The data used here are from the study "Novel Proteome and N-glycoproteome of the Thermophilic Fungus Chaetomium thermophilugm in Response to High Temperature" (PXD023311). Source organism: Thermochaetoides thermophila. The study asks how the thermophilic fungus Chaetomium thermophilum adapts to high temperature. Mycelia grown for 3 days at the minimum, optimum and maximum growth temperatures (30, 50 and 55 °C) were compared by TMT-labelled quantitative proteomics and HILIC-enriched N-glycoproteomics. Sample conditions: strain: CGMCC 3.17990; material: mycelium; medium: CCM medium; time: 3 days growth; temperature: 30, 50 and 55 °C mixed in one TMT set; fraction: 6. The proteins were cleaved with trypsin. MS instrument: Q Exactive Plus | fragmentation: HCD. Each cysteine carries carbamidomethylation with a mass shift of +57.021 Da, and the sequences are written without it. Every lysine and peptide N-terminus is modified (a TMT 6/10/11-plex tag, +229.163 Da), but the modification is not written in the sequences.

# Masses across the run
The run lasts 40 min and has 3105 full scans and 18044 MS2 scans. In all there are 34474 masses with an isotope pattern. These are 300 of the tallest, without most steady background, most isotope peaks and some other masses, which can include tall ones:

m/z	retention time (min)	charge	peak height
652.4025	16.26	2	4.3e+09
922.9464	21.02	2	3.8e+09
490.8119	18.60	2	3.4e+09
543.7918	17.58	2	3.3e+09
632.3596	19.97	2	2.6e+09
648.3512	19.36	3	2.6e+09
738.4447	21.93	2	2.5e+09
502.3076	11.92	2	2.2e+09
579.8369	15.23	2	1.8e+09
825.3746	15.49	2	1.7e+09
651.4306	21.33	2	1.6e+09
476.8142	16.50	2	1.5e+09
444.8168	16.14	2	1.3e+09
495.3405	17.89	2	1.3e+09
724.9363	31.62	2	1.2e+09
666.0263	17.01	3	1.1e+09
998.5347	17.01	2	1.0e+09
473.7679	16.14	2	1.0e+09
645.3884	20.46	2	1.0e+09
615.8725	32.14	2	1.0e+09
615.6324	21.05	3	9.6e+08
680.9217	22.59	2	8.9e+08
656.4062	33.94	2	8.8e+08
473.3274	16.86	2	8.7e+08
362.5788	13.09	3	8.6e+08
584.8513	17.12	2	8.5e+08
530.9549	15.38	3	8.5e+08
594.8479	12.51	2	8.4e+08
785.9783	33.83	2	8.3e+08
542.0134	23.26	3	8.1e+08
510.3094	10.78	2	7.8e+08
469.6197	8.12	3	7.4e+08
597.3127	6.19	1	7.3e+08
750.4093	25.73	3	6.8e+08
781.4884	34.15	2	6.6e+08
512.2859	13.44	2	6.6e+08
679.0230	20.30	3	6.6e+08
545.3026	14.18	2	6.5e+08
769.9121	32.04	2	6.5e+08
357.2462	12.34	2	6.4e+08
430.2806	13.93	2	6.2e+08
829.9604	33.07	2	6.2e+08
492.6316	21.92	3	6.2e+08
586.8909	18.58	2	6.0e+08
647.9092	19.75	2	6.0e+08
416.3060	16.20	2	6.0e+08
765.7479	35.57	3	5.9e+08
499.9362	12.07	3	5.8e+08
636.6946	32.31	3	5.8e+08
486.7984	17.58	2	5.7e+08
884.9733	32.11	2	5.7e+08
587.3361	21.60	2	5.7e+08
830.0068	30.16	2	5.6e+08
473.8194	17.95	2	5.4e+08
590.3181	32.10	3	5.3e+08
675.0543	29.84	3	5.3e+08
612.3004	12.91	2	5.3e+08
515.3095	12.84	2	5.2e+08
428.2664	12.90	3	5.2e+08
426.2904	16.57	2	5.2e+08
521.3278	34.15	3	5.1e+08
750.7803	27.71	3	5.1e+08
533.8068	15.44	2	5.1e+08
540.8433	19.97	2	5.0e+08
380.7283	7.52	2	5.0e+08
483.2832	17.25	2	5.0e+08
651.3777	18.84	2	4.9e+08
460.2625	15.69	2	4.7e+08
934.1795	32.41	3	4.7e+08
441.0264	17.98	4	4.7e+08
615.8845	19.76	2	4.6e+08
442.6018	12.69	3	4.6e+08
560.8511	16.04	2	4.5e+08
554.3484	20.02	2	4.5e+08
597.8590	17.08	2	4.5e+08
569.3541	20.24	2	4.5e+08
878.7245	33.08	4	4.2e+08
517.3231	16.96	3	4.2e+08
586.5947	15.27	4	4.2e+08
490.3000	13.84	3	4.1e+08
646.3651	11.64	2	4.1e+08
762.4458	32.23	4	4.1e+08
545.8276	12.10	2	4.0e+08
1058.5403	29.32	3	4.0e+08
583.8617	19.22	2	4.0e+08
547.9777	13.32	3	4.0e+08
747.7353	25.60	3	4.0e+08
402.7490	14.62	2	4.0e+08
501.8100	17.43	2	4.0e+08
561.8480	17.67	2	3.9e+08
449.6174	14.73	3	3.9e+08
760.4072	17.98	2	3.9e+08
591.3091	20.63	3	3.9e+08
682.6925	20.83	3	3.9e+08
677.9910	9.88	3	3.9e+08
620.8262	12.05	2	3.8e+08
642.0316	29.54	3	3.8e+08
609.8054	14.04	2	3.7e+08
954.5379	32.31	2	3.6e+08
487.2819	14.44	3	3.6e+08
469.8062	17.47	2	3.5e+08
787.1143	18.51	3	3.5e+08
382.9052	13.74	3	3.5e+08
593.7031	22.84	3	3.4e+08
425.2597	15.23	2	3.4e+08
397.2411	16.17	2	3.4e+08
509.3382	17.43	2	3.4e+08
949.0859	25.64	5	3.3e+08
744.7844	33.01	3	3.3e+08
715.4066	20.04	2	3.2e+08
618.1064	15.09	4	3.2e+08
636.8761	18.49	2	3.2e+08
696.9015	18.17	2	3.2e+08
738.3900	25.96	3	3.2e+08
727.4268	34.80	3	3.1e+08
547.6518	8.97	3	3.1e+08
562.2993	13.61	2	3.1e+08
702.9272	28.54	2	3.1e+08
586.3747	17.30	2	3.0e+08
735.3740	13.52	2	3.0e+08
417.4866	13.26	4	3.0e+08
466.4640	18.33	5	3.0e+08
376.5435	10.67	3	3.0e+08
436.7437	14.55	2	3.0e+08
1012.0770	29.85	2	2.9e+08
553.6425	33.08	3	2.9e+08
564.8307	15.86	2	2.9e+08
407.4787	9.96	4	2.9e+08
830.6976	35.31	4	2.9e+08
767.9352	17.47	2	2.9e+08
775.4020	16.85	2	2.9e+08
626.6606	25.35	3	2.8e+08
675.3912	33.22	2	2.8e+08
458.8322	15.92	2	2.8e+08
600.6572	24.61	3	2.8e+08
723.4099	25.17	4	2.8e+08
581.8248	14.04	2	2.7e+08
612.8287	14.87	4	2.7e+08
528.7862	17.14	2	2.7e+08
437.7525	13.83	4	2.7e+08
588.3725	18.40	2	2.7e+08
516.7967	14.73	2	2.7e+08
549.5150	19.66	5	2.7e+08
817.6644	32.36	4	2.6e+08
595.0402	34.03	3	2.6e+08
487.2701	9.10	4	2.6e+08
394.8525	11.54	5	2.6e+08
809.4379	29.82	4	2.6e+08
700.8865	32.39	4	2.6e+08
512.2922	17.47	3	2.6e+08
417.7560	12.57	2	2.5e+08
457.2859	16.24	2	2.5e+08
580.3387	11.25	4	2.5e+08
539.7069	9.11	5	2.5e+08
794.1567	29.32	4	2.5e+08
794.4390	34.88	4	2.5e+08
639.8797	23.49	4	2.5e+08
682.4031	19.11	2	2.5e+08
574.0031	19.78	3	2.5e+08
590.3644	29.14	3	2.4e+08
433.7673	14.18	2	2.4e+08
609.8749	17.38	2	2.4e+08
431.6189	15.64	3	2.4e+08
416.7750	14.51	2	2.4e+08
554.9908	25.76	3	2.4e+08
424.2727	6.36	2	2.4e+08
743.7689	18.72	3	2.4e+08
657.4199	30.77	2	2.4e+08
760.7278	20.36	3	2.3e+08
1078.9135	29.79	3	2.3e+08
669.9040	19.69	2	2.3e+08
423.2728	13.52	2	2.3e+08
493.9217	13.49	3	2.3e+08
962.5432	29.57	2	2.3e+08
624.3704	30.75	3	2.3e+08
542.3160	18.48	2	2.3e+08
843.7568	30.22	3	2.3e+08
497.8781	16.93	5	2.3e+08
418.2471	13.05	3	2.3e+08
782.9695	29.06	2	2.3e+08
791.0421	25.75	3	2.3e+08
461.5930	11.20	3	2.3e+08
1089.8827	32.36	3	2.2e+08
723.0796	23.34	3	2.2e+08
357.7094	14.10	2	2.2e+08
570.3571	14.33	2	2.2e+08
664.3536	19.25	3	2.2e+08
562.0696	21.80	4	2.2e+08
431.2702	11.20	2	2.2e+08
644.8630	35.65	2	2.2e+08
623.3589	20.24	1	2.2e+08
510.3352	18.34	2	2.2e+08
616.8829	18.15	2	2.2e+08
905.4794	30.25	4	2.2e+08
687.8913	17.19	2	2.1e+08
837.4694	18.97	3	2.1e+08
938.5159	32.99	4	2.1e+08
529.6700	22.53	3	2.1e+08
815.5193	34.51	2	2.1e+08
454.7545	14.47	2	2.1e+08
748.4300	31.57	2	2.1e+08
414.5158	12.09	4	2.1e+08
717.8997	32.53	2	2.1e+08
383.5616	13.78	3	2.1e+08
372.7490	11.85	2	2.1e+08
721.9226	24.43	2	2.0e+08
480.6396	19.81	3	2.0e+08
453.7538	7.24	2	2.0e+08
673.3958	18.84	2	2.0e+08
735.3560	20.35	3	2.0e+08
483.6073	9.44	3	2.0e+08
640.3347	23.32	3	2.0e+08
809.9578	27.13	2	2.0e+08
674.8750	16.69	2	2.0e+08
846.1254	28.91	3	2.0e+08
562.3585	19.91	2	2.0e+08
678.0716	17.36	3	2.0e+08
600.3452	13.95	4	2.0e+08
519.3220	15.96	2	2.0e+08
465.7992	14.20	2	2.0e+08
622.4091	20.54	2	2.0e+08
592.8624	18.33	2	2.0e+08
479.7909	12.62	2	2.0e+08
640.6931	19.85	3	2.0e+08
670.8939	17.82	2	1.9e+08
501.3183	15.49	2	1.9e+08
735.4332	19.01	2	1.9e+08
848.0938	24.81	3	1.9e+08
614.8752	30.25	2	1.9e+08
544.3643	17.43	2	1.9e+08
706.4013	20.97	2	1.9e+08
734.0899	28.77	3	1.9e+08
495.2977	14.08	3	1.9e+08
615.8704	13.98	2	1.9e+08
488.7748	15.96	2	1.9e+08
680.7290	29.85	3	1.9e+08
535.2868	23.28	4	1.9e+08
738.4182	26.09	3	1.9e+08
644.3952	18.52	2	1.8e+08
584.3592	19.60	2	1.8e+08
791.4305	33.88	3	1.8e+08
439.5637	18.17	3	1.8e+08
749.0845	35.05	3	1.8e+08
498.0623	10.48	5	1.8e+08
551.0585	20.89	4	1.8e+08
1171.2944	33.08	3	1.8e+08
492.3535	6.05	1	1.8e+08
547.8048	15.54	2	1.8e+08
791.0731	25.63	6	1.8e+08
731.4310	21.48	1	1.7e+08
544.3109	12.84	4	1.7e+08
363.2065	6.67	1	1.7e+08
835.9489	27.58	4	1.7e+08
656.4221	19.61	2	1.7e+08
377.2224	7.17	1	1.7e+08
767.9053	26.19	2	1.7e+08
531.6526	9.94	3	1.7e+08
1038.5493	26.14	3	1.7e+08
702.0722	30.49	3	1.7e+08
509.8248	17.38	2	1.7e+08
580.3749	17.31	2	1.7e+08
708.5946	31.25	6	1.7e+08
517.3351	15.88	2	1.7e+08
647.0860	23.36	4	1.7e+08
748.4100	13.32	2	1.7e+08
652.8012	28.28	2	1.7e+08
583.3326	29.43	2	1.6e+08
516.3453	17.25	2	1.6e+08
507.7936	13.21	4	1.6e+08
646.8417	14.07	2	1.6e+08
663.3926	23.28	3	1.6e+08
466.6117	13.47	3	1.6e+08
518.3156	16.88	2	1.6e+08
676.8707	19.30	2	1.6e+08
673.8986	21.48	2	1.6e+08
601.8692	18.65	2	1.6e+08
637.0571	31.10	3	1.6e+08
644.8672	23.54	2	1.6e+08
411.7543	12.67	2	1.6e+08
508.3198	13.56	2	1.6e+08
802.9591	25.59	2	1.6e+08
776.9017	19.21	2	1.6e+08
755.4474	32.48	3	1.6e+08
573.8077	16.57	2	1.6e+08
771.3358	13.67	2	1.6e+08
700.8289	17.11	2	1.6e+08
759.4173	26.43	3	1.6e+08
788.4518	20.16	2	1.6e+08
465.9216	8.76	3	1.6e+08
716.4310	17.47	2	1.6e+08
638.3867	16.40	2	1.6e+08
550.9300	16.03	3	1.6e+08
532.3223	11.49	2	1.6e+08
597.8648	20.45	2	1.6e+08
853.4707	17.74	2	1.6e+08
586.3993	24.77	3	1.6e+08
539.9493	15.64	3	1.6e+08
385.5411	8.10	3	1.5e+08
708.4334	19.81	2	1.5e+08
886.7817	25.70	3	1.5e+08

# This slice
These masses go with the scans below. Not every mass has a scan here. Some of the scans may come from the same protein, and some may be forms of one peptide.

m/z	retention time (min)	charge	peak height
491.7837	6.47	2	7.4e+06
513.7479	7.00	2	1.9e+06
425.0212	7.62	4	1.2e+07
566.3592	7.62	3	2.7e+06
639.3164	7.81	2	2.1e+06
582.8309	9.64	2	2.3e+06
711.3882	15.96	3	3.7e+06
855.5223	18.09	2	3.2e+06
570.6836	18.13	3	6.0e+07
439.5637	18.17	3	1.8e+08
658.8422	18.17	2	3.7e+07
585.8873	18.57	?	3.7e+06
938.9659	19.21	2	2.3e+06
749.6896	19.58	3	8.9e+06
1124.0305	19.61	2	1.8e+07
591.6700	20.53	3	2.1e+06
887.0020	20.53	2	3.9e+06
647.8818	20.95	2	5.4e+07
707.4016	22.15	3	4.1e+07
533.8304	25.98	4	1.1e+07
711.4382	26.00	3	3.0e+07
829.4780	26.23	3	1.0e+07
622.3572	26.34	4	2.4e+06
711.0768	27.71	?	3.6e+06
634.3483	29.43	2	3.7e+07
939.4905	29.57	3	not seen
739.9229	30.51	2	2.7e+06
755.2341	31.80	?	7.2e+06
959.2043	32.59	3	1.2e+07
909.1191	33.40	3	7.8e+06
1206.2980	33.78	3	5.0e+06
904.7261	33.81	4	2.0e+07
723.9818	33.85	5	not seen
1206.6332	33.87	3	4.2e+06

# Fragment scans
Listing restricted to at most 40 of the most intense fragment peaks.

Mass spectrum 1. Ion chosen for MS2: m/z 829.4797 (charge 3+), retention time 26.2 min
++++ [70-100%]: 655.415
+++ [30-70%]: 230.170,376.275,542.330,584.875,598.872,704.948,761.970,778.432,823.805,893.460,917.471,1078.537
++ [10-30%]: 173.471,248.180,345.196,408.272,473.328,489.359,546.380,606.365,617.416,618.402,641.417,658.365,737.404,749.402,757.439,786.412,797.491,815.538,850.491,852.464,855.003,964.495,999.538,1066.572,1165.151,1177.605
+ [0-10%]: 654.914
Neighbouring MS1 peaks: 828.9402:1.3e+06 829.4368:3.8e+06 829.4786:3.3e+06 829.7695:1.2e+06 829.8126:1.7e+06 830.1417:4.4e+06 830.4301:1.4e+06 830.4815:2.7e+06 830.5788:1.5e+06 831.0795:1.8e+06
Assignment: DLKPGNLLVNADCELK - 0.99
Source protein: Mitogen-activated protein kinase (CTHT_0063880, G0SEI6, Chaetomium thermophilum)
Interpreted peaks: 230.170 intact tag, 345.196 b1, 376.275 y1, 408.272 b3(2+), 489.359 y2, 542.330 b6(2+), 598.872 b7(2+), 618.402 y3, 655.415 b8(2+), 704.948 b9(2+), 761.970 b10(2+), 778.432 y4, 797.491 b11(2+), 815.538 b3, 823.805 precursor-NH3(3+), 855.003 b12(2+), 893.460 y5, 964.495 y6, 999.538 b14(2+), 1078.537 y7, 1177.605 y8

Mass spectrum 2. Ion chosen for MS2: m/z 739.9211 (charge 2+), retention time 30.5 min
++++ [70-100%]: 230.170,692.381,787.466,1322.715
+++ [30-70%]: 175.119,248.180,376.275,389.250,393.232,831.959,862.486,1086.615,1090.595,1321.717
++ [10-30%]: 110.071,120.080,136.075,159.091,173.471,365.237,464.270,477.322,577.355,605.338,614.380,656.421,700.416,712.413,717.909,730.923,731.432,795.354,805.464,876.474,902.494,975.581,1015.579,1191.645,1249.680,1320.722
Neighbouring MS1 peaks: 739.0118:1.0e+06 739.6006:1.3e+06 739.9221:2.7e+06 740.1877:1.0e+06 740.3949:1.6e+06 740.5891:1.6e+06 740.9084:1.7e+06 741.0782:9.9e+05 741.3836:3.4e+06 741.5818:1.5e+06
Assignment: YALDLGLN(deam)TIR - 0.99
Source protein: Hydrolase-like protein (CTHT_0049390, G0SB94, Chaetomium thermophilum)
Interpreted peaks: 136.075 Imm-Y, 175.119 y1, 230.170 intact tag, 365.237 a1, 389.250 y3, 393.232 b1, 464.270 b2, 577.355 b3, 692.381 b4, 730.923 precursor-H2O(2+), 787.466 y7, 805.464 b5, 862.486 b6, 902.494 y8, 1015.579 y9, 1086.615 y10, 1090.595 b8, 1191.645 b9

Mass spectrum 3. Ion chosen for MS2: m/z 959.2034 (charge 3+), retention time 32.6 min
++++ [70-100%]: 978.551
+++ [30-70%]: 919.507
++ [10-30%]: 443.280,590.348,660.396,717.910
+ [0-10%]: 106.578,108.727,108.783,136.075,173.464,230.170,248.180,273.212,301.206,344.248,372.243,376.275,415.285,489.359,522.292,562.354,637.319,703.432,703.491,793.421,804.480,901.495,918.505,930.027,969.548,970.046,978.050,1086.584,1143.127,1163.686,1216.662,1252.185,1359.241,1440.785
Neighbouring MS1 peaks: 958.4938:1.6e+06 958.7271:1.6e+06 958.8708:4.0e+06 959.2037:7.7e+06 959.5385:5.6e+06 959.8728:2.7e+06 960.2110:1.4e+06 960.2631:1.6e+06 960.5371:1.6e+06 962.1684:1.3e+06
Assignment: AAAFLTDPPLVDDRPSFETILK isolated at M+1 - 0.99
Source protein: Nucleoporin SEH1 (SEH1, G0S450, Chaetomium thermophilum)
Interpreted peaks: 230.170 intact tag, 273.212 a1, 301.206 b1, 344.248 a2, 372.243 b2, 376.275 y1, 415.285 a3, 443.280 b3, 489.359 y2, 522.292 int PPLVD, 562.354 a4, 590.348 b4, 637.319 int PPLVDD, 660.396 y9(2+), 703.432 b5, 703.491 y4, 717.910 y10(2+), 804.480 b6, 901.495 b7-H2O, 919.507 b7, 930.027 y14(2+), 969.548 y15-H2O(2+), 970.046 y15-NH3(2+), 978.551 y15(2+), 1143.127 y18(2+), 1163.686 y8, 1216.662 y19(2+), 1252.185 y20(2+), 1440.785 b12

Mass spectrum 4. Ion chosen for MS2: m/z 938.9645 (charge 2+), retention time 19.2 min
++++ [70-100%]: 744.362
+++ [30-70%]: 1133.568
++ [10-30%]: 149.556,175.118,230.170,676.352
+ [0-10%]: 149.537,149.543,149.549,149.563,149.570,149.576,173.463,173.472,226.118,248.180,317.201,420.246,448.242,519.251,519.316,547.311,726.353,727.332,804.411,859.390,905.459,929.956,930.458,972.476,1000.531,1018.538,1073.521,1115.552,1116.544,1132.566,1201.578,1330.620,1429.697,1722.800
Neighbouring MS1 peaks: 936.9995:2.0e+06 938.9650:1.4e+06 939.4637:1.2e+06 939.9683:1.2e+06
Assignment: SMVEQTLDPQSAADR - 0.99
Source protein: Uncharacterized protein (CTHT_0026480, G0S6J9, Chaetomium thermophilum)
Interpreted peaks: 175.118 y1, 226.118 int PQ, 230.170 intact tag, 317.201 b1, 420.246 a2, 448.242 b2, 519.251 y5, 519.316 a3, 547.311 b3, 676.352 b4, 726.353 y7-H2O, 727.332 y7-NH3, 744.362 y7, 804.411 b5, 859.390 y8, 905.459 b6, 929.956 precursor-H2O(2+), 930.458 precursor-NH3(2+), 972.476 y9, 1000.531 b7-H2O, 1018.538 b7, 1073.521 y10, 1115.552 b8-H2O, 1116.544 b8-NH3, 1133.568 b8, 1201.578 y11, 1330.620 y12, 1429.697 y13

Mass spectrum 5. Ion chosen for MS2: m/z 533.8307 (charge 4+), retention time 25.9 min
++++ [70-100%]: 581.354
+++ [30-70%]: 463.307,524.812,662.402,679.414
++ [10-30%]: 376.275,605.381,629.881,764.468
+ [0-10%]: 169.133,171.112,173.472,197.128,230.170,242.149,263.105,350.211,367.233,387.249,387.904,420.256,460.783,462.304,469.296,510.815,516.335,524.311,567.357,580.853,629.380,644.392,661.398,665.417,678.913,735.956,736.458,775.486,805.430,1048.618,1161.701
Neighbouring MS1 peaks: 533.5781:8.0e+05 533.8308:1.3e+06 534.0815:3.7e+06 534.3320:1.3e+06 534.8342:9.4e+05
Assignment: KADFQLPVIGAASK - 0.99
Source protein: Hydrolase-like protein (CTHT_0049390, G0SB94, Chaetomium thermophilum)
Interpreted peaks: 169.133 int PV-CO, 171.112 int IG, 197.128 int PV, 230.170 intact tag, 242.149 int QL, 367.233 int PVIG, 376.275 y1, 387.249 b3(2+), 460.783 b4(2+), 463.307 y2, 516.335 y3-H2O, 524.812 b5(2+), 581.354 b6(2+), 605.381 y4, 629.881 b7(2+), 644.392 y5-H2O, 662.402 y5, 679.414 b8(2+), 735.956 b9(2+), 736.458 b9(2+) isotope, 764.468 b10(2+), 775.486 y6, 1048.618 b5, 1161.701 b6

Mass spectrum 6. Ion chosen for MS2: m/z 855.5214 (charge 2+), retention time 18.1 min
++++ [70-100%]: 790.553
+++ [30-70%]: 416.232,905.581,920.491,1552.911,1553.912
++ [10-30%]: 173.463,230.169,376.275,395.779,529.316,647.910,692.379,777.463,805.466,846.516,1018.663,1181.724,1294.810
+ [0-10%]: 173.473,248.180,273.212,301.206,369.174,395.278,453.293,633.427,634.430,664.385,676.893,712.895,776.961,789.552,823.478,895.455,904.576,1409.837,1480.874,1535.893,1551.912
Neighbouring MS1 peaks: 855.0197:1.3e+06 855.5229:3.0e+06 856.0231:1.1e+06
Assignment: ADIYLN(deam)GKK - 0.99
Source protein: Hydrolase-like protein (CTHT_0049390, G0SB94, Chaetomium thermophilum)
Interpreted peaks: 230.169 intact tag, 273.212 a1, 301.206 b1, 376.275 y1, 416.232 b2, 453.293 y4(2+), 529.316 b3, 647.910 y7(2+), 664.385 a4, 692.379 b4, 777.463 a5, 790.553 y3, 805.466 b5, 846.516 precursor-H2O(2+), 905.581 y4, 920.491 b6, 1018.663 y5, 1181.724 y6, 1294.810 y7, 1409.837 y8

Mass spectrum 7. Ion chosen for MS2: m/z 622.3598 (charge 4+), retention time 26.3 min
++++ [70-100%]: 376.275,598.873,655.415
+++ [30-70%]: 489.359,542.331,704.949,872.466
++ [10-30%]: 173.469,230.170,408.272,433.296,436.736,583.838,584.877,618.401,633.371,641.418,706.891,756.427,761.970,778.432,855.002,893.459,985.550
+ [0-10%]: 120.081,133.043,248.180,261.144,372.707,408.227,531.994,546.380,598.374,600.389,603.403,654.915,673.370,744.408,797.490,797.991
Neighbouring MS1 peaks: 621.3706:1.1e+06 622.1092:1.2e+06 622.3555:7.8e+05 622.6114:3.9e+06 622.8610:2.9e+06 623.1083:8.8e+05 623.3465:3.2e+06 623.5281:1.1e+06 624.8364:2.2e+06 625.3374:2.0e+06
Same neutral mass as scan 1, at another charge and at about the same time. Recurring here: scan 1's b10(2+), b11(2+), b12(2+), y1, y2, y3, y4 and y5.
Assignment: DLKPGNLLVNADCELK - 0.99
Source protein: Mitogen-activated protein kinase (CTHT_0063880, G0SEI6, Chaetomium thermophilum)
Interpreted peaks: 133.043 Imm-C(cam), 230.170 intact tag, 376.275 y1, 408.272 b3(2+), 489.359 y2, 542.331 b6(2+), 598.873 b7(2+), 600.389 y3-H2O, 618.401 y3, 655.415 b8(2+), 704.949 b9(2+), 761.970 b10(2+), 778.432 y4, 797.490 b11(2+), 797.991 b11(2+) isotope, 855.002 b12(2+), 893.459 y5

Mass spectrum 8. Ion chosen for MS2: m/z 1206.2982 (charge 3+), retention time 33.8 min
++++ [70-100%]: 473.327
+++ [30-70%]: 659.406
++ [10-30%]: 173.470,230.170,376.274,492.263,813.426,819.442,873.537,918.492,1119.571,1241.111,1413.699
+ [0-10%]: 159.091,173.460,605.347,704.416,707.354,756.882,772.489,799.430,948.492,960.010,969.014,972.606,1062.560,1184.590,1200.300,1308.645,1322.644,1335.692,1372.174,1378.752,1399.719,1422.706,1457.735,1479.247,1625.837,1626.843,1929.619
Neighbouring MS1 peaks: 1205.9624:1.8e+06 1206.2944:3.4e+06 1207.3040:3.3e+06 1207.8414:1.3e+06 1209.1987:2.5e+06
Assignment: FDLVDEHGRDVLPLTWDENYVTLWPK isolated at M+1 - 0.99
Source protein: Hydrolase-like protein (CTHT_0049390, G0SB94, Chaetomium thermophilum)
Interpreted peaks: 159.091 Imm-W, 230.170 intact tag, 376.274 y1, 473.327 y2, 492.263 b2, 605.347 b3, 659.406 y3, 704.416 b4, 707.354 b10(2+), 756.882 b11(2+), 772.489 y4, 813.426 b12(2+), 819.442 b5, 873.537 y5, 918.492 b14(2+), 948.492 b6, 960.010 b15-H2O(2+), 969.014 b15(2+), 972.606 y6, 1119.571 b17(2+), 1241.111 b19(2+), 1322.644 b20(2+), 1372.174 b21(2+), 1378.752 y9, 1413.699 b10, 1422.706 b22(2+), 1479.247 b23(2+), 1625.837 b12, 1626.843 b12 isotope

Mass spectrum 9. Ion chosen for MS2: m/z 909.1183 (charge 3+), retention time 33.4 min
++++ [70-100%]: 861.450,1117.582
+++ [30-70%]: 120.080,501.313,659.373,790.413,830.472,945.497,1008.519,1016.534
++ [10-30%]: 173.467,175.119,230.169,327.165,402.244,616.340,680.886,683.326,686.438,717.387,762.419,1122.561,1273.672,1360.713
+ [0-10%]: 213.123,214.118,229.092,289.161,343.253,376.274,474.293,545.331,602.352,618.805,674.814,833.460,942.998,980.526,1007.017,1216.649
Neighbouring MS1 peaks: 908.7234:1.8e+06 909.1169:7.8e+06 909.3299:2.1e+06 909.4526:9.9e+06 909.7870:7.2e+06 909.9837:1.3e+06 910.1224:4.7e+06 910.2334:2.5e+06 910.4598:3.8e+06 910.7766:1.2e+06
Assignment: LMAGGMAFNNESGVTADLTDVLNR - 0.99
Source protein: Uncharacterized protein (CTHT_0057340, G0SCI4, Chaetomium thermophilum)
Interpreted peaks: 120.080 Imm-F, 175.119 y1, 229.092 int NN, 230.169 intact tag, 289.161 y2, 343.253 b1, 402.244 y3, 474.293 b2, 501.313 y4, 545.331 b3, 602.352 b4, 616.340 y5, 659.373 b5, 717.387 y6, 762.419 a6, 790.413 b6, 830.472 y7, 833.460 a7, 861.450 b7, 945.497 y8, 980.526 a8, 1008.519 b8, 1016.534 y9, 1117.582 y10, 1122.561 b9, 1216.649 y11, 1273.672 y12, 1360.713 y13

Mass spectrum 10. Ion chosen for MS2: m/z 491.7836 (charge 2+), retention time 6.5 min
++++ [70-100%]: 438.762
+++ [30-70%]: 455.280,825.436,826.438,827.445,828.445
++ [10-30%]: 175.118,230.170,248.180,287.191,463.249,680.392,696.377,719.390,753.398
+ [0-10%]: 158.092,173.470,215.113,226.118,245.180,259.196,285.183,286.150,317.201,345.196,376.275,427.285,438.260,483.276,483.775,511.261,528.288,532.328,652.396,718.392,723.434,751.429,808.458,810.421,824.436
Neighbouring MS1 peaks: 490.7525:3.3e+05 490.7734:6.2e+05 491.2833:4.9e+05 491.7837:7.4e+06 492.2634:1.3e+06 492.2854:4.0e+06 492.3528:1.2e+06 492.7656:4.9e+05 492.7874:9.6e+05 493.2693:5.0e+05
Assignment: GPAPQAGR - 0.99
Source protein: Uncharacterized protein (CTHT_0057340, G0SCI4, Chaetomium thermophilum)
Interpreted peaks: 158.092 y1-NH3, 175.118 y1, 215.113 y2-NH3, 230.170 intact tag, 259.196 a1, 286.150 y3-NH3, 287.191 b1, 427.285 a3, 455.280 b3, 483.276 precursor-NH3(2+), 483.775 precursor-NH3(2+) isotope, 511.261 y5-NH3, 528.288 y5, 652.396 a5, 680.392 b5, 696.377 y7, 723.434 a6, 751.429 b6, 808.458 b7

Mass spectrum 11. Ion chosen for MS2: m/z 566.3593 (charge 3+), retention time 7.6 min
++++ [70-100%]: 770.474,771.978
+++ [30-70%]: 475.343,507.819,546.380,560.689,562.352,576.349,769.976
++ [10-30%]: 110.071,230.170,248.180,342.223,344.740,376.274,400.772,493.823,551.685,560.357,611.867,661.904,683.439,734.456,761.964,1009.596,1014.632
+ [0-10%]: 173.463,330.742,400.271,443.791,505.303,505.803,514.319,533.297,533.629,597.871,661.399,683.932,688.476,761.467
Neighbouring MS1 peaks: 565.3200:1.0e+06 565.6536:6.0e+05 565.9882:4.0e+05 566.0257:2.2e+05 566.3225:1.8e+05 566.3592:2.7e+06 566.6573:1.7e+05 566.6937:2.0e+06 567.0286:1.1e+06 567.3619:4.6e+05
Assignment: TKPTQHAVK - 0.99
Source protein: CTP synthase (CTHT_0000390, G0RXU2, Chaetomium thermophilum)
Interpreted peaks: 110.071 Imm-H, 230.170 intact tag, 342.223 y4(2+), 344.740 b2(2+), 376.274 y1, 443.791 b4(2+), 475.343 y2, 505.303 y7(2+), 505.803 y7(2+) isotope, 507.819 b5(2+), 546.380 y3, 560.357 precursor-H2O(3+), 560.689 precursor-NH3(3+), 576.349 b6(2+), 611.867 b7(2+), 661.399 b8(2+), 661.904 b8(2+) isotope, 683.439 y4, 683.932 y8(2+), 688.476 b2, 1009.596 y7, 1014.632 b5

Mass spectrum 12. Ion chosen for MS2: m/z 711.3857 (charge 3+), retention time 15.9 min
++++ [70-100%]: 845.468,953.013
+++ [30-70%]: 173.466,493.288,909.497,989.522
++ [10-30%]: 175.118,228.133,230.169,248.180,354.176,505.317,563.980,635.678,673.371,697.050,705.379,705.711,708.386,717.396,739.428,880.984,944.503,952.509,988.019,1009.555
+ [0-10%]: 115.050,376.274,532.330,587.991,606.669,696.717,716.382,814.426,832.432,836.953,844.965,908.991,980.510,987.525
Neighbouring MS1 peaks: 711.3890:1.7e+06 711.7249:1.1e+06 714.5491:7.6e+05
Assignment: EQSAALTTIRDPDEK - 0.70; else anything else - 0.30
Source protein: Putative phospholipase (CTHT_0065290, G0SG73, Chaetomium thermophilum), if the peptide is right
Interpreted peaks: 230.169 intact tag, 376.274 y1, 505.317 y2, 705.379 precursor-H2O(3+), 705.711 precursor-NH3(3+), 708.386 b11(2+), 716.382 b5, 717.396 y4, 814.426 b13(2+)

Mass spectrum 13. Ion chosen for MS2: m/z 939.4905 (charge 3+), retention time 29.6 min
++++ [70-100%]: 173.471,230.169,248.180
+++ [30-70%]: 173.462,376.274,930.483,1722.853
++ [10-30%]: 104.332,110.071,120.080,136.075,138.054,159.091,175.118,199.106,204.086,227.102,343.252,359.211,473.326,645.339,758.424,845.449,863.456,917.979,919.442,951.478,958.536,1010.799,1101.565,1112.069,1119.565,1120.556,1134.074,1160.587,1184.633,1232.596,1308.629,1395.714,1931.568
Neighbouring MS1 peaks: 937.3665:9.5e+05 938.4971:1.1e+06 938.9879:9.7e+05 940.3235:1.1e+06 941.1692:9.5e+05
Assignment: unassigned

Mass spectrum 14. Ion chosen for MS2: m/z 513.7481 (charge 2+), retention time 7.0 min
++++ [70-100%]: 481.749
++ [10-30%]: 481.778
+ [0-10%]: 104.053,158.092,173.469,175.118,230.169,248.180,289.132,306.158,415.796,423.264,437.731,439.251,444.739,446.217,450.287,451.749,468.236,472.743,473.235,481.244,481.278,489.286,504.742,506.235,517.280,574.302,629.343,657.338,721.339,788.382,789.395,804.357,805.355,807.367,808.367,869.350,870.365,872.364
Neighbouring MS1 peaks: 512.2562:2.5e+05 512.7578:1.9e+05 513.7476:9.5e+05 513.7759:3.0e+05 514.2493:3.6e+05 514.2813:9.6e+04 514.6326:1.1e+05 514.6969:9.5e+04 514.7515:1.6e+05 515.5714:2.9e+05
Assignment: GTEGM(ox)MR - 0.90
Source protein: CTP synthase (CTHT_0000390, G0RXU2, Chaetomium thermophilum)
Interpreted peaks: 104.053 Imm-M, 158.092 y1-NH3, 175.118 y1, 230.169 intact tag, 289.132 y2-NH3, 306.158 y2, 446.217 y4-CH4SO, 481.749 precursor-CH4SO(2+), 489.286 a3, 504.742 precursor-H2O(2+), 517.280 b3, 574.302 b4, 657.338 b5-CH4SO, 721.339 b5, 788.382 b6-CH4SO

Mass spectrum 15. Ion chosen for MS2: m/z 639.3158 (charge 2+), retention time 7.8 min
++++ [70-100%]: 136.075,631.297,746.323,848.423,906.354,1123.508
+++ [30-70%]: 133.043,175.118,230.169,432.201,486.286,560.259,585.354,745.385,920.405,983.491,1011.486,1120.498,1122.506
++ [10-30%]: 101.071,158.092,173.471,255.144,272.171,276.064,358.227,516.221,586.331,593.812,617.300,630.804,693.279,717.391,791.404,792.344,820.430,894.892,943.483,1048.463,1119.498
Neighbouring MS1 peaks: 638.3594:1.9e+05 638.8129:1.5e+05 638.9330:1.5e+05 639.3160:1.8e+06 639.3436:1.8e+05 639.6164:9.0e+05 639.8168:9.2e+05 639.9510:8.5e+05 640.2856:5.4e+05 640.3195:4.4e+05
Assignment: QQVCPTCR - 0.99
Source protein: RING-type E3 ubiquitin transferase (CTHT_0068020, G0SGY6, Chaetomium thermophilum)
Interpreted peaks: 101.071 Imm-Q, 133.043 Imm-C(cam), 158.092 y1-NH3, 175.118 y1, 230.169 intact tag, 358.227 b1, 486.286 b2, 516.221 y4-NH3, 585.354 b3, 630.804 precursor-NH3(2+), 693.279 y5, 717.391 a4, 745.385 b4, 792.344 y6, 920.405 y7, 943.483 b6

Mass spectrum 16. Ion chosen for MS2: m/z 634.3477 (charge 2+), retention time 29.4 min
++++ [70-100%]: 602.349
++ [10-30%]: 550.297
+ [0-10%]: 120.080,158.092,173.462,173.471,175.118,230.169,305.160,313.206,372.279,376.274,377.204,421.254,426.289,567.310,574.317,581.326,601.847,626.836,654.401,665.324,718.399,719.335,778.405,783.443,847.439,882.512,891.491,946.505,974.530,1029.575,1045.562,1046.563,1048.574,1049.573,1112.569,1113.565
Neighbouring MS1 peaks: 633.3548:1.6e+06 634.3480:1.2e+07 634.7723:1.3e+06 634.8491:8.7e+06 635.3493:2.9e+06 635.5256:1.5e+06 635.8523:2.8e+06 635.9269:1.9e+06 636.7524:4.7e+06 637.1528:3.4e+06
Assignment: M(ox)ILDEVFR - 0.99
Source protein: Mitogen-activated protein kinase (CTHT_0063880, G0SEI6, Chaetomium thermophilum)
Interpreted peaks: 120.080 Imm-F, 158.092 y1-NH3, 175.118 y1, 230.169 intact tag, 305.160 y2-NH3, 377.204 b1, 421.254 y3, 426.289 b2-CH4SO, 550.297 y4, 602.349 precursor-CH4SO(2+), 654.401 b4-CH4SO, 665.324 y5, 718.399 b4, 778.405 y6, 783.443 b5-CH4SO, 847.439 b5, 882.512 b6-CH4SO, 891.491 y7, 946.505 b6, 1029.575 b7-CH4SO

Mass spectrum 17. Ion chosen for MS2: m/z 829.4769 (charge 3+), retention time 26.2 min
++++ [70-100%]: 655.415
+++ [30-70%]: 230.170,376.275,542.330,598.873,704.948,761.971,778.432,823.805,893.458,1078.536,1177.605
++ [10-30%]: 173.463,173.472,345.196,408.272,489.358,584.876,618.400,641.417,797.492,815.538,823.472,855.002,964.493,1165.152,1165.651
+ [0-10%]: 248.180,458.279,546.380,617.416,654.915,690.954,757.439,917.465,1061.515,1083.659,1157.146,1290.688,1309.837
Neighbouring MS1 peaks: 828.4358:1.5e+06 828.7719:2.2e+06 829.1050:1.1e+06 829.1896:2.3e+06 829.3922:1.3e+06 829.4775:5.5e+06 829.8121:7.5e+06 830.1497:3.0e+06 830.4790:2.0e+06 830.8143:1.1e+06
The same neutral mass as scan 7, in a different charge state and at about the same time. Shared peaks include that scan's b10(2+), b11(2+), b12(2+), y1, y2, y3, y4 and y5.
Assignment: DLKPGNLLVNADCELK - 0.99
Source protein: Mitogen-activated protein kinase (CTHT_0063880, G0SEI6, Chaetomium thermophilum)
Interpreted peaks: 230.170 intact tag, 345.196 b1, 376.275 y1, 408.272 b3(2+), 458.279 b2, 489.358 y2, 542.330 b6(2+), 598.873 b7(2+), 618.400 y3, 655.415 b8(2+), 704.948 b9(2+), 761.971 b10(2+), 778.432 y4, 797.492 b11(2+), 815.538 b3, 823.472 precursor-H2O(3+), 823.805 precursor-NH3(3+), 855.002 b12(2+), 893.458 y5, 964.493 y6, 1061.515 y7-NH3, 1078.536 y7, 1083.659 b6, 1177.605 y8, 1290.688 y9

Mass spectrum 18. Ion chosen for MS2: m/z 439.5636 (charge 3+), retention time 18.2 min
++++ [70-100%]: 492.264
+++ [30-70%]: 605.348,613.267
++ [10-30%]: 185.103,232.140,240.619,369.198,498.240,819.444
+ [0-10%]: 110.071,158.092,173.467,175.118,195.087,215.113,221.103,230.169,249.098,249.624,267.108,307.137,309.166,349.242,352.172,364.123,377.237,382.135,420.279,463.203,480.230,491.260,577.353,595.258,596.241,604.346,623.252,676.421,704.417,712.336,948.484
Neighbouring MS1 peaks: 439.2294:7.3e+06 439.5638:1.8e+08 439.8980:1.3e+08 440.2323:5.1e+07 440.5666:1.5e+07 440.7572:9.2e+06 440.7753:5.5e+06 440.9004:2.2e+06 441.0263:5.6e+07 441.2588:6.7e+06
Assignment: FDLVDEHGR - 0.99
Source protein: Hydrolase-like protein (CTHT_0049390, G0SB94, Chaetomium thermophilum)
Interpreted peaks: 110.071 Imm-H, 158.092 y1-NH3, 175.118 y1, 185.103 y3(2+), 195.087 int HG, 215.113 y2-NH3, 230.169 intact tag, 232.140 y2, 240.619 y4-H2O(2+), 249.098 int EH-H2O, 249.624 y4(2+), 267.108 int EH, 307.137 y5(2+), 349.242 a1, 352.172 y3-NH3, 364.123 int DEH-H2O, 369.198 y3, 377.237 b1, 382.135 int DEH, 480.230 y4-H2O, 492.264 b2, 498.240 y4, 577.353 a3, 595.258 y5-H2O, 596.241 y5-NH3, 605.348 b3, 613.267 y5, 676.421 a4, 704.417 b4, 712.336 y6, 819.444 b5, 948.484 b6

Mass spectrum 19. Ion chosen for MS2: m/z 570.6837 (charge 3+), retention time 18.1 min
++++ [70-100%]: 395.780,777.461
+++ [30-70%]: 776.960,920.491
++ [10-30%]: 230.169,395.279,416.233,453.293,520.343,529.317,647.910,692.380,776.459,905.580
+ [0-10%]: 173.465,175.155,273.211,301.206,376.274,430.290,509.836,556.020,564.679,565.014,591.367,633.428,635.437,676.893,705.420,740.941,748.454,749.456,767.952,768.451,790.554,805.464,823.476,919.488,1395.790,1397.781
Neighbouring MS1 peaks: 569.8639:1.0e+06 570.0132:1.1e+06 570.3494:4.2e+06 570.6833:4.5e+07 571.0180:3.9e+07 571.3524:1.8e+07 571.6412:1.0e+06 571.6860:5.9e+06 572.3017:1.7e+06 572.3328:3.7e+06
Same neutral mass as scan 6, in a different charge state and at about the same time. The peaks in common include scan 6's b4, b5, b6, y1, y3, y4, y4(2+) and y7(2+).
Assignment: ADIYLN(deam)GKK - 0.99
Source protein: Hydrolase-like protein (CTHT_0049390, G0SB94, Chaetomium thermophilum)
Interpreted peaks: 230.169 intact tag, 273.211 a1, 301.206 b1, 376.274 y1, 395.780 y3(2+), 416.233 b2, 453.293 y4(2+), 509.836 y5(2+), 529.317 b3, 564.679 precursor-H2O(3+), 565.014 precursor-NH3(3+), 591.367 y6(2+), 647.910 y7(2+), 692.380 b4, 705.420 y8(2+), 790.554 y3, 805.464 b5, 905.580 y4, 920.491 b6

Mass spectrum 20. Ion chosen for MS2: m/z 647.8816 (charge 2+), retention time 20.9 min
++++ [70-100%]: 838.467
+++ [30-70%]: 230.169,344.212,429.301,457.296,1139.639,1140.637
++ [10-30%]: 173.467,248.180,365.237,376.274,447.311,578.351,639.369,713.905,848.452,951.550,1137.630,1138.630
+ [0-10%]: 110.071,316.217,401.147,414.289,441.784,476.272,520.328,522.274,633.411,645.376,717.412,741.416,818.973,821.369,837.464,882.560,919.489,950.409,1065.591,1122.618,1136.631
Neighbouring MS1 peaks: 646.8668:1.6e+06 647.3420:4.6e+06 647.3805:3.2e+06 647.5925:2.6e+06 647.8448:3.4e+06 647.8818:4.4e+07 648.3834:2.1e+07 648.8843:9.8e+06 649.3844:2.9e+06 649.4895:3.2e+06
Assignment: NLPYMAK - 0.99
Source protein: Mitogen-activated protein kinase (CTHT_0063880, G0SEI6, Chaetomium thermophilum)
Interpreted peaks: 230.169 intact tag, 316.217 a1, 344.212 b1, 376.274 y1, 429.301 a2, 447.311 y2, 457.296 b2, 578.351 y3, 639.369 precursor-NH3(2+), 717.412 b4, 741.416 y4, 838.467 y5, 848.452 b5, 919.489 b6, 951.550 y6

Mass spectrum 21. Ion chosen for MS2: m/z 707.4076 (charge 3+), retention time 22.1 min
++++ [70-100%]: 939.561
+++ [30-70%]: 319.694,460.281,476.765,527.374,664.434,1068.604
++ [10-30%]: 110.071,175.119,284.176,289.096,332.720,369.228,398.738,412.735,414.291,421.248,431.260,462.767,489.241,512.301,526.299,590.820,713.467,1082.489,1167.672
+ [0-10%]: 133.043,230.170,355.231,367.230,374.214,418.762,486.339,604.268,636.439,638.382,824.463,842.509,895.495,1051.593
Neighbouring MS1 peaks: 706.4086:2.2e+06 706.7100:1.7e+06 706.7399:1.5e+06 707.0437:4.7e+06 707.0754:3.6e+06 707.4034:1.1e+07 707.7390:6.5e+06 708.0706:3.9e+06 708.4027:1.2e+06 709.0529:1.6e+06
Assignment: LALHCQVEPEQVIVVR isolated at M+1 - 0.90
Source protein: CTP synthase (CTHT_0000390, G0RXU2, Chaetomium thermophilum)
Interpreted peaks: 110.071 Imm-H, 133.043 Imm-C(cam), 175.119 y1, 230.170 intact tag, 289.096 int CQ, 332.720 b4(2+), 412.735 b5(2+), 414.291 b2, 476.765 b6(2+), 486.339 y4, 526.299 b7(2+), 527.374 b3, 590.820 b8(2+), 636.439 a4, 664.434 b4, 713.467 y6, 824.463 b5, 842.509 y7, 939.561 y8, 1051.593 b7, 1068.604 y9, 1167.672 y10

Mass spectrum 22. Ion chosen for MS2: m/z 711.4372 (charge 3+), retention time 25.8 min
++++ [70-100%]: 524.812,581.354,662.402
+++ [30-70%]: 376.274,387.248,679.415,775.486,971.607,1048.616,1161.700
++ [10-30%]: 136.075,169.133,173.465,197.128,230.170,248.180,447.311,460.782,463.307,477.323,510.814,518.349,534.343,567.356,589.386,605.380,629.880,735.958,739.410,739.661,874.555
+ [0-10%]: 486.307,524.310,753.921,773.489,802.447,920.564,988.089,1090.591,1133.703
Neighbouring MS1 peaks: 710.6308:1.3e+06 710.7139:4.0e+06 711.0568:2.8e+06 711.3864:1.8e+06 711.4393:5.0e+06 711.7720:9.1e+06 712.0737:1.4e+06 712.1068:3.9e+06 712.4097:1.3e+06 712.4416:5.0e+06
Same neutral mass as scan 5, at another charge and at about the same time. Recurring here: scan 5's b7(2+), b8(2+), b9(2+), y1, y2, y4, y5 and y6.
Assignment: KADFQLPVIGAASK - 0.99
Source protein: Hydrolase-like protein (CTHT_0049390, G0SB94, Chaetomium thermophilum)
Interpreted peaks: 169.133 int PV-CO, 197.128 int PV, 230.170 intact tag, 376.274 y1, 387.248 b3(2+), 460.782 b4(2+), 463.307 y2, 486.307 y8(2+), 524.812 b5(2+), 534.343 y3, 581.354 b6(2+), 605.380 y4, 629.880 b7(2+), 662.402 y5, 679.415 b8(2+), 735.958 b9(2+), 773.489 b3, 775.486 y6, 874.555 y7, 920.564 b4, 971.607 y8, 1048.616 b5, 1133.703 a6, 1161.700 b6

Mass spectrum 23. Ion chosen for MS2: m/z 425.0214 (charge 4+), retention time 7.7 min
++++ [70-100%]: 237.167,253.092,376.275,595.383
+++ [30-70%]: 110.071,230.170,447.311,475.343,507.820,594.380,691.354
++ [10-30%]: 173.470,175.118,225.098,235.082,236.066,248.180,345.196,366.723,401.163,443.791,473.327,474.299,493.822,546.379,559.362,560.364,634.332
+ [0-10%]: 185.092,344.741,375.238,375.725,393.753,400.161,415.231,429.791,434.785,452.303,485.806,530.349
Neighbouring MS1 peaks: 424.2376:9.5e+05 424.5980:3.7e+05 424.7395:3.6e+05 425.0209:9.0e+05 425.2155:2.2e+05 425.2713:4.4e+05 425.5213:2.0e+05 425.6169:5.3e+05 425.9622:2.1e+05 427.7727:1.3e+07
The same neutral mass as scan 11, at another charge and at about the same time. The peaks in common include that scan's b2(2+), b4(2+), b5(2+), y1, y2 and y3.
Assignment: TKPTQHAVK - 0.99
Source protein: CTP synthase (CTHT_0000390, G0RXU2, Chaetomium thermophilum)
Interpreted peaks: 110.071 Imm-H, 230.170 intact tag, 344.741 b2(2+), 376.275 y1, 434.785 b4-H2O(2+), 443.791 b4(2+), 475.343 y2, 507.820 b5(2+), 546.379 y3, 634.332 int PTQHAV

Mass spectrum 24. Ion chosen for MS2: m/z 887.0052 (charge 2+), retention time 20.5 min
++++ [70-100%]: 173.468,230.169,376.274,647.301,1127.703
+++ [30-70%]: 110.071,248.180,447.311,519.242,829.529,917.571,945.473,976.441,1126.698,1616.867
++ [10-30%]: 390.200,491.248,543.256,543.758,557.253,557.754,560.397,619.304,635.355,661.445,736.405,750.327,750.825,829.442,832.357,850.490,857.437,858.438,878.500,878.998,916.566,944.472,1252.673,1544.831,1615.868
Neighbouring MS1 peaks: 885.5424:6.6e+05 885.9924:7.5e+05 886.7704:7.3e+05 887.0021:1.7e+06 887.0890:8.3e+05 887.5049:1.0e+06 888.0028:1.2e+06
Assignment: CEQPLSPATLAK - 0.99
Source protein: CTP synthase (CTHT_0000390, G0RXU2, Chaetomium thermophilum)
Interpreted peaks: 230.169 intact tag, 376.274 y1, 390.200 b1, 447.311 y2, 491.248 a2, 519.242 b2, 560.397 y3, 619.304 a3, 647.301 b3, 661.445 y4, 829.442 a5, 829.529 y6, 857.437 b5, 916.566 y7, 944.472 b6, 1126.698 y9

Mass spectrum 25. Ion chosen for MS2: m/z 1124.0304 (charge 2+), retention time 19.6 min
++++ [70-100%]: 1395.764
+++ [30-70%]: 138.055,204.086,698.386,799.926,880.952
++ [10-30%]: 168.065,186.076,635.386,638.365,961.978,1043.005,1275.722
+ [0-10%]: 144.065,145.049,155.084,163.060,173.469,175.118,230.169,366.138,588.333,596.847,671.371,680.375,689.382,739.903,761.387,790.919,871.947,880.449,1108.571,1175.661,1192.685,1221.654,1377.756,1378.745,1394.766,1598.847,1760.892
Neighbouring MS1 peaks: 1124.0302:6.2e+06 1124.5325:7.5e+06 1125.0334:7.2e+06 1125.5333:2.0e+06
Assignment: VN(HexNAc2Hex4)DTVFLR - 0.90
Source protein: Hydrolase-like protein (CTHT_0049390, G0SB94, Chaetomium thermophilum)
Interpreted peaks: 138.055 HexNAc fragment, 144.065 HexNAc fragment, 168.065 HexNAc-2H2O, 175.118 y1, 186.076 HexNAc-H2O, 204.086 HexNAc, 230.169 intact tag, 366.138 HexHexNAc, 596.847 Y0(2+), 635.386 y5, 698.386 Y1(2+), 799.926 Y2(2+), 880.952 Y3(2+), 961.978 Y4(2+), 1043.005 Y5(2+), 1192.685 Y0, 1395.764 Y1, 1598.847 Y2, 1760.892 Y3

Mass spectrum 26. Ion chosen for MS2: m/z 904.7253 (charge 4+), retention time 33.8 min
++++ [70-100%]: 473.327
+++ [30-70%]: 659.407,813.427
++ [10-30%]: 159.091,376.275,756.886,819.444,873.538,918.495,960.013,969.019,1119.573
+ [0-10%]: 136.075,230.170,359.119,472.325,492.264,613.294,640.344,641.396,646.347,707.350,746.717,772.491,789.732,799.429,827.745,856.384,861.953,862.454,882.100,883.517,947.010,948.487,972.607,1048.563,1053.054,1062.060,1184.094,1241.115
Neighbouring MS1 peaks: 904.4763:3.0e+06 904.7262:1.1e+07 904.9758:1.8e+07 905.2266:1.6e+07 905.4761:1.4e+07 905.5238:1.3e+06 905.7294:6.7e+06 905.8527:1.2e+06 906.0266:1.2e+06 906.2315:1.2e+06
Compared with scan 18, this peptide measures about 2299.20 Da heavier. Shared peaks include that scan's b2, b5 and b6.
Assignment: FDLVDEHGRDVLPLTWDENYVTLWPK - 0.99
Source protein: Hydrolase-like protein (CTHT_0049390, G0SB94, Chaetomium thermophilum)
Interpreted peaks: 136.075 Imm-Y, 159.091 Imm-W, 230.170 intact tag, 359.119 int DEN, 376.275 y1, 473.327 y2, 492.264 b2, 613.294 int PLTWD, 641.396 y3-H2O, 646.347 b15(3+), 659.407 y3, 707.350 b10(2+), 746.717 b17(3+), 756.886 b11(2+), 772.491 y4, 789.732 b18(3+), 813.427 b12(2+), 819.444 b5, 827.745 b19(3+), 861.953 b13(2+), 862.454 b13(2+) isotope, 873.538 y5, 882.100 b20(3+), 918.495 b14(2+), 948.487 b6, 960.013 b15-H2O(2+), 969.019 b15(2+), 972.607 y6, 1053.054 b16-H2O(2+), 1062.060 b16(2+), 1119.573 b17(2+), 1184.094 b18(2+), 1241.115 b19(2+)

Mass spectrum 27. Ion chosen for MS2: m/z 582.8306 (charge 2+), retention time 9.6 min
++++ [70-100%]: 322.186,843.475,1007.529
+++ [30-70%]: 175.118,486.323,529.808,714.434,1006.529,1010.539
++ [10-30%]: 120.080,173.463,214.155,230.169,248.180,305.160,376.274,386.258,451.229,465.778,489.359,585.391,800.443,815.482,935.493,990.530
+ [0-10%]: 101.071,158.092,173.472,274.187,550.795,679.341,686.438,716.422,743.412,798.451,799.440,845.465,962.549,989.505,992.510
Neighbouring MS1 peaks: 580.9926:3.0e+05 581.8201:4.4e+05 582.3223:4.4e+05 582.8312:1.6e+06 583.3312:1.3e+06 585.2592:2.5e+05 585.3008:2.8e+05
Assignment: ELLEEFR - 0.55; else anything else - 0.45
Source protein: BTB domain transcription factor (CTHT_0004000, G0RZS3, Chaetomium thermophilum), if the peptide is right
Interpreted peaks: 120.080 Imm-F, 158.092 y1-NH3, 175.118 y1, 230.169 intact tag, 305.160 y2-NH3, 322.186 y2, 451.229 y3, 990.530 b6

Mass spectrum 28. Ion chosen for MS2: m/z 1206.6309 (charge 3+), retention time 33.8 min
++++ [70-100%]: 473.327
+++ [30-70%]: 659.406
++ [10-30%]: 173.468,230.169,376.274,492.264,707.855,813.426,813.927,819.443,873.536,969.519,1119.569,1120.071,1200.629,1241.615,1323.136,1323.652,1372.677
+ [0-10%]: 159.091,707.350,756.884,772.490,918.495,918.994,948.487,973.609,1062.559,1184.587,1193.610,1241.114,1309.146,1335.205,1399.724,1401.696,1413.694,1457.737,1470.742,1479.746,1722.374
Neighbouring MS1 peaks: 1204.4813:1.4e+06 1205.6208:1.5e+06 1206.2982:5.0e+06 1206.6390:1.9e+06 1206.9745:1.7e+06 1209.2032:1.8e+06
Assignment: FDLVDEHGRDVLPLTWDEN(deam)YVTLWPK isolated at M+1 - 0.90
Source protein: Hydrolase-like protein (CTHT_0049390, G0SB94, Chaetomium thermophilum)
Interpreted peaks: 159.091 Imm-W, 230.169 intact tag, 376.274 y1, 473.327 y2, 492.264 b2, 659.406 y3, 707.350 b10(2+), 707.855 b10(2+) isotope, 756.884 b11(2+), 772.490 y4, 813.426 b12(2+), 813.927 b12(2+) isotope, 819.443 b5, 873.536 y5, 918.495 b14(2+), 918.994 b14(2+) isotope, 948.487 b6, 1119.569 b17(2+), 1120.071 b17(2+) isotope, 1241.615 b19(2+), 1323.136 b20(2+), 1335.205 y20(2+), 1372.677 b21(2+), 1399.724 y21(2+), 1413.694 b10, 1470.742 b23-H2O(2+), 1479.746 b23(2+)

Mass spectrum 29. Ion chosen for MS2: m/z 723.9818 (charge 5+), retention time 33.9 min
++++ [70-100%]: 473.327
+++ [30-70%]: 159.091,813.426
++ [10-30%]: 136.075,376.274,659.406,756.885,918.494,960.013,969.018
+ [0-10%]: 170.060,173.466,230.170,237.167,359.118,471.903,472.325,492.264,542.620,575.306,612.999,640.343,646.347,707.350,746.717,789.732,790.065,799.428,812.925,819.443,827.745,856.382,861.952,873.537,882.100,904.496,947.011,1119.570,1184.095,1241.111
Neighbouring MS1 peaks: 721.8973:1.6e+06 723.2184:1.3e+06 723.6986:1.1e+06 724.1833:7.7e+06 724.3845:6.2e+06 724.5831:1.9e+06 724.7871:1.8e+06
Same neutral mass as scan 26, in a different charge state and at about the same time. The peaks in common include that scan's b18(3+), b19(2+), b19(3+), b20(3+), y1, y2, y3 and y5.
Assignment: FDLVDEHGRDVLPLTWDENYVTLWPK - 0.99
Source protein: Hydrolase-like protein (CTHT_0049390, G0SB94, Chaetomium thermophilum)
Interpreted peaks: 136.075 Imm-Y, 159.091 Imm-W, 230.170 intact tag, 237.167 y2(2+), 359.118 int DEN, 376.274 y1, 471.903 b10(3+), 473.327 y2, 492.264 b2, 542.620 b12(3+), 646.347 b15(3+), 659.406 y3, 707.350 b10(2+), 746.717 b17(3+), 756.885 b11(2+), 789.732 b18(3+), 790.065 b18(3+) isotope, 813.426 b12(2+), 819.443 b5, 827.745 b19(3+), 861.952 b13(2+), 873.537 y5, 882.100 b20(3+), 918.494 b14(2+), 960.013 b15-H2O(2+), 969.018 b15(2+), 1119.570 b17(2+), 1184.095 b18(2+), 1241.111 b19(2+)

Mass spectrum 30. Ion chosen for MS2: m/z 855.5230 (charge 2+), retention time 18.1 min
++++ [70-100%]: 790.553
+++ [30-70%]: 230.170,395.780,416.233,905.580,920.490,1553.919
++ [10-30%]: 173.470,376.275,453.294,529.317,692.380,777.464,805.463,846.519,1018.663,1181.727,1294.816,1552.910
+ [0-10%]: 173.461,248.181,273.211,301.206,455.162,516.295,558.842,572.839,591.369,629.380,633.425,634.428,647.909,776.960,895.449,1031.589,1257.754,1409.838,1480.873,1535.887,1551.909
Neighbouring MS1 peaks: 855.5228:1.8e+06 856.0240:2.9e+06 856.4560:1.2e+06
The same neutral mass as scan 19, in a different charge state and at about the same time. The peaks in common include that scan's b5, b6, y1, y3, y4, y4(2+), y6(2+) and y7(2+).
Assignment: ADIYLN(deam)GKK - 0.99
Source protein: Hydrolase-like protein (CTHT_0049390, G0SB94, Chaetomium thermophilum)
Interpreted peaks: 230.170 intact tag, 273.211 a1, 301.206 b1, 376.275 y1, 416.233 b2, 453.294 y4(2+), 529.317 b3, 591.369 y6(2+), 647.909 y7(2+), 692.380 b4, 777.464 a5, 790.553 y3, 805.463 b5, 846.519 precursor-H2O(2+), 905.580 y4, 920.490 b6, 1018.663 y5, 1181.727 y6, 1294.816 y7, 1409.838 y8

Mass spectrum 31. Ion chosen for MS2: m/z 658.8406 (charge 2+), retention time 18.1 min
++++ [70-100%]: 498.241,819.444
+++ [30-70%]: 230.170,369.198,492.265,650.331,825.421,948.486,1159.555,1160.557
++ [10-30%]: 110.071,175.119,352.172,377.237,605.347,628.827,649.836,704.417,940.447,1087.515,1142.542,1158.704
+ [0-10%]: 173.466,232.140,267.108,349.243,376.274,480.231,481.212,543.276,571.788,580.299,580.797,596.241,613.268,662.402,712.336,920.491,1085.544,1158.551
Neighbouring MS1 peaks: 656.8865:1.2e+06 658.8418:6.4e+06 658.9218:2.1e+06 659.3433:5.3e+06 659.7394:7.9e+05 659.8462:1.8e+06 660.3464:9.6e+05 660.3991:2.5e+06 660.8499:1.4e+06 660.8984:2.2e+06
The same neutral mass as scan 18, at another charge and at about the same time. Recurring here: scan 18's b5, b6, y1, y2, y3, y4, y5 and y6.
Assignment: FDLVDEHGR - 0.99
Source protein: Hydrolase-like protein (CTHT_0049390, G0SB94, Chaetomium thermophilum)
Interpreted peaks: 110.071 Imm-H, 175.119 y1, 230.170 intact tag, 232.140 y2, 267.108 int EH, 349.243 a1, 352.172 y3-NH3, 369.198 y3, 377.237 b1, 480.231 y4-H2O, 481.212 y4-NH3, 492.265 b2, 498.241 y4, 543.276 b7(2+), 571.788 b8(2+), 596.241 y5-NH3, 605.347 b3, 613.268 y5, 649.836 precursor-H2O(2+), 650.331 precursor-NH3(2+), 704.417 b4, 712.336 y6, 819.444 b5, 825.421 y7, 920.491 a6, 940.447 y8, 948.486 b6, 1085.544 b7

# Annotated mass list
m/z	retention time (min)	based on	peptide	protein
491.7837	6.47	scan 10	GPAPQAGR	Uncharacterized protein (G0SCI4)
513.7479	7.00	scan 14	GTEGM(ox)MR	CTP synthase (G0RXU2)
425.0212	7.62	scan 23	TKPTQHAVK	CTP synthase (G0RXU2)
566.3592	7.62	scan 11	TKPTQHAVK	CTP synthase (G0RXU2)
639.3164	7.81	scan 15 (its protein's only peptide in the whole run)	QQVCPTCR	RING-type E3 ubiquitin transferase (G0SGY6) (rests on one peptide)
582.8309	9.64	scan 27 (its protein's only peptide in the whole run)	ELLEEFR (uncertain)	BTB domain transcription factor (G0RZS3), if the peptide is right (rests on one peptide)
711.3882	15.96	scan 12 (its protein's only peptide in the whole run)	EQSAALTTIRDPDEK (uncertain)	Putative phospholipase (G0SG73), if the peptide is right (rests on one peptide)
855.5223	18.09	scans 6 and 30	ADIYLN(deam)GKK	Hydrolase-like protein (G0SB94)
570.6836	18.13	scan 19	ADIYLN(deam)GKK	Hydrolase-like protein (G0SB94)
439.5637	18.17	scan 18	FDLVDEHGR	Hydrolase-like protein (G0SB94)
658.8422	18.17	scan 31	FDLVDEHGR	Hydrolase-like protein (G0SB94)
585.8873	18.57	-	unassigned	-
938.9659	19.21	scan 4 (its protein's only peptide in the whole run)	SMVEQTLDPQSAADR	Uncharacterized protein (G0S6J9) (rests on one peptide)
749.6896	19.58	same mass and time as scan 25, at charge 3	VN(HexNAc2Hex4)DTVFLR	Hydrolase-like protein (G0SB94)
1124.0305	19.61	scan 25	VN(HexNAc2Hex4)DTVFLR	Hydrolase-like protein (G0SB94)
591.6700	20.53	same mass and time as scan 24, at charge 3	CEQPLSPATLAK	CTP synthase (G0RXU2)
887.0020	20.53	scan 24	CEQPLSPATLAK	CTP synthase (G0RXU2)
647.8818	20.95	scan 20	NLPYMAK	Mitogen-activated protein kinase (G0SEI6)
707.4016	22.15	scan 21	LALHCQVEPEQVIVVR isolated at M+1	CTP synthase (G0RXU2)
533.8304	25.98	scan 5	KADFQLPVIGAASK	Hydrolase-like protein (G0SB94)
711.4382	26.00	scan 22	KADFQLPVIGAASK	Hydrolase-like protein (G0SB94)
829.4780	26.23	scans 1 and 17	DLKPGNLLVNADCELK	Mitogen-activated protein kinase (G0SEI6)
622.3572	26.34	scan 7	DLKPGNLLVNADCELK	Mitogen-activated protein kinase (G0SEI6)
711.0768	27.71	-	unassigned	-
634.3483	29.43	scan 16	M(ox)ILDEVFR	Mitogen-activated protein kinase (G0SEI6)
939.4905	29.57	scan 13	unassigned	-
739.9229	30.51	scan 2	YALDLGLN(deam)TIR	Hydrolase-like protein (G0SB94)
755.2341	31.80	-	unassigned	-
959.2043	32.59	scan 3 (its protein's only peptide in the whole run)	AAAFLTDPPLVDDRPSFETILK isolated at M+1	SEH1 (rests on one peptide)
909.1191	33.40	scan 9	LMAGGMAFNNESGVTADLTDVLNR	Uncharacterized protein (G0SCI4)
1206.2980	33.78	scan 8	FDLVDEHGRDVLPLTWDENYVTLWPK isolated at M+1	Hydrolase-like protein (G0SB94)
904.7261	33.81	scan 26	FDLVDEHGRDVLPLTWDENYVTLWPK	Hydrolase-like protein (G0SB94)
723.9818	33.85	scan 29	FDLVDEHGRDVLPLTWDENYVTLWPK	Hydrolase-like protein (G0SB94)
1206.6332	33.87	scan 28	FDLVDEHGRDVLPLTWDEN(deam)YVTLWPK isolated at M+1	Hydrolase-like protein (G0SB94)

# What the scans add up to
- Scans 1, 7, 16, 17 and 20: 3 peptides of Mitogen-activated protein kinase (CTHT_0063880, G0SEI6, Chaetomium thermophilum). These scans cover residues 149-164, 267-273 and 346-353 of its 411 residues.
- Scans 2, 5, 6, 8, 18, 19, 22, 25, 26, 28, 29, 30 and 31: 6 peptides of Hydrolase-like protein (CTHT_0049390, G0SB94, Chaetomium thermophilum). These scans cover residues 132-140, 373-383, 481-494, 747-754 and 836-861 of its 897 residues.
- Scans 9 and 10: 2 peptides of Uncharacterized protein (CTHT_0057340, G0SCI4, Chaetomium thermophilum). These scans cover residues 124-131 and 287-310 of its 414 residues.
- Scans 11, 14, 21, 23 and 24: 4 peptides of CTP synthase (CTHT_0000390, G0RXU2, Chaetomium thermophilum). These scans cover residues 192-200, 216-243 and 381-387 of its 580 residues.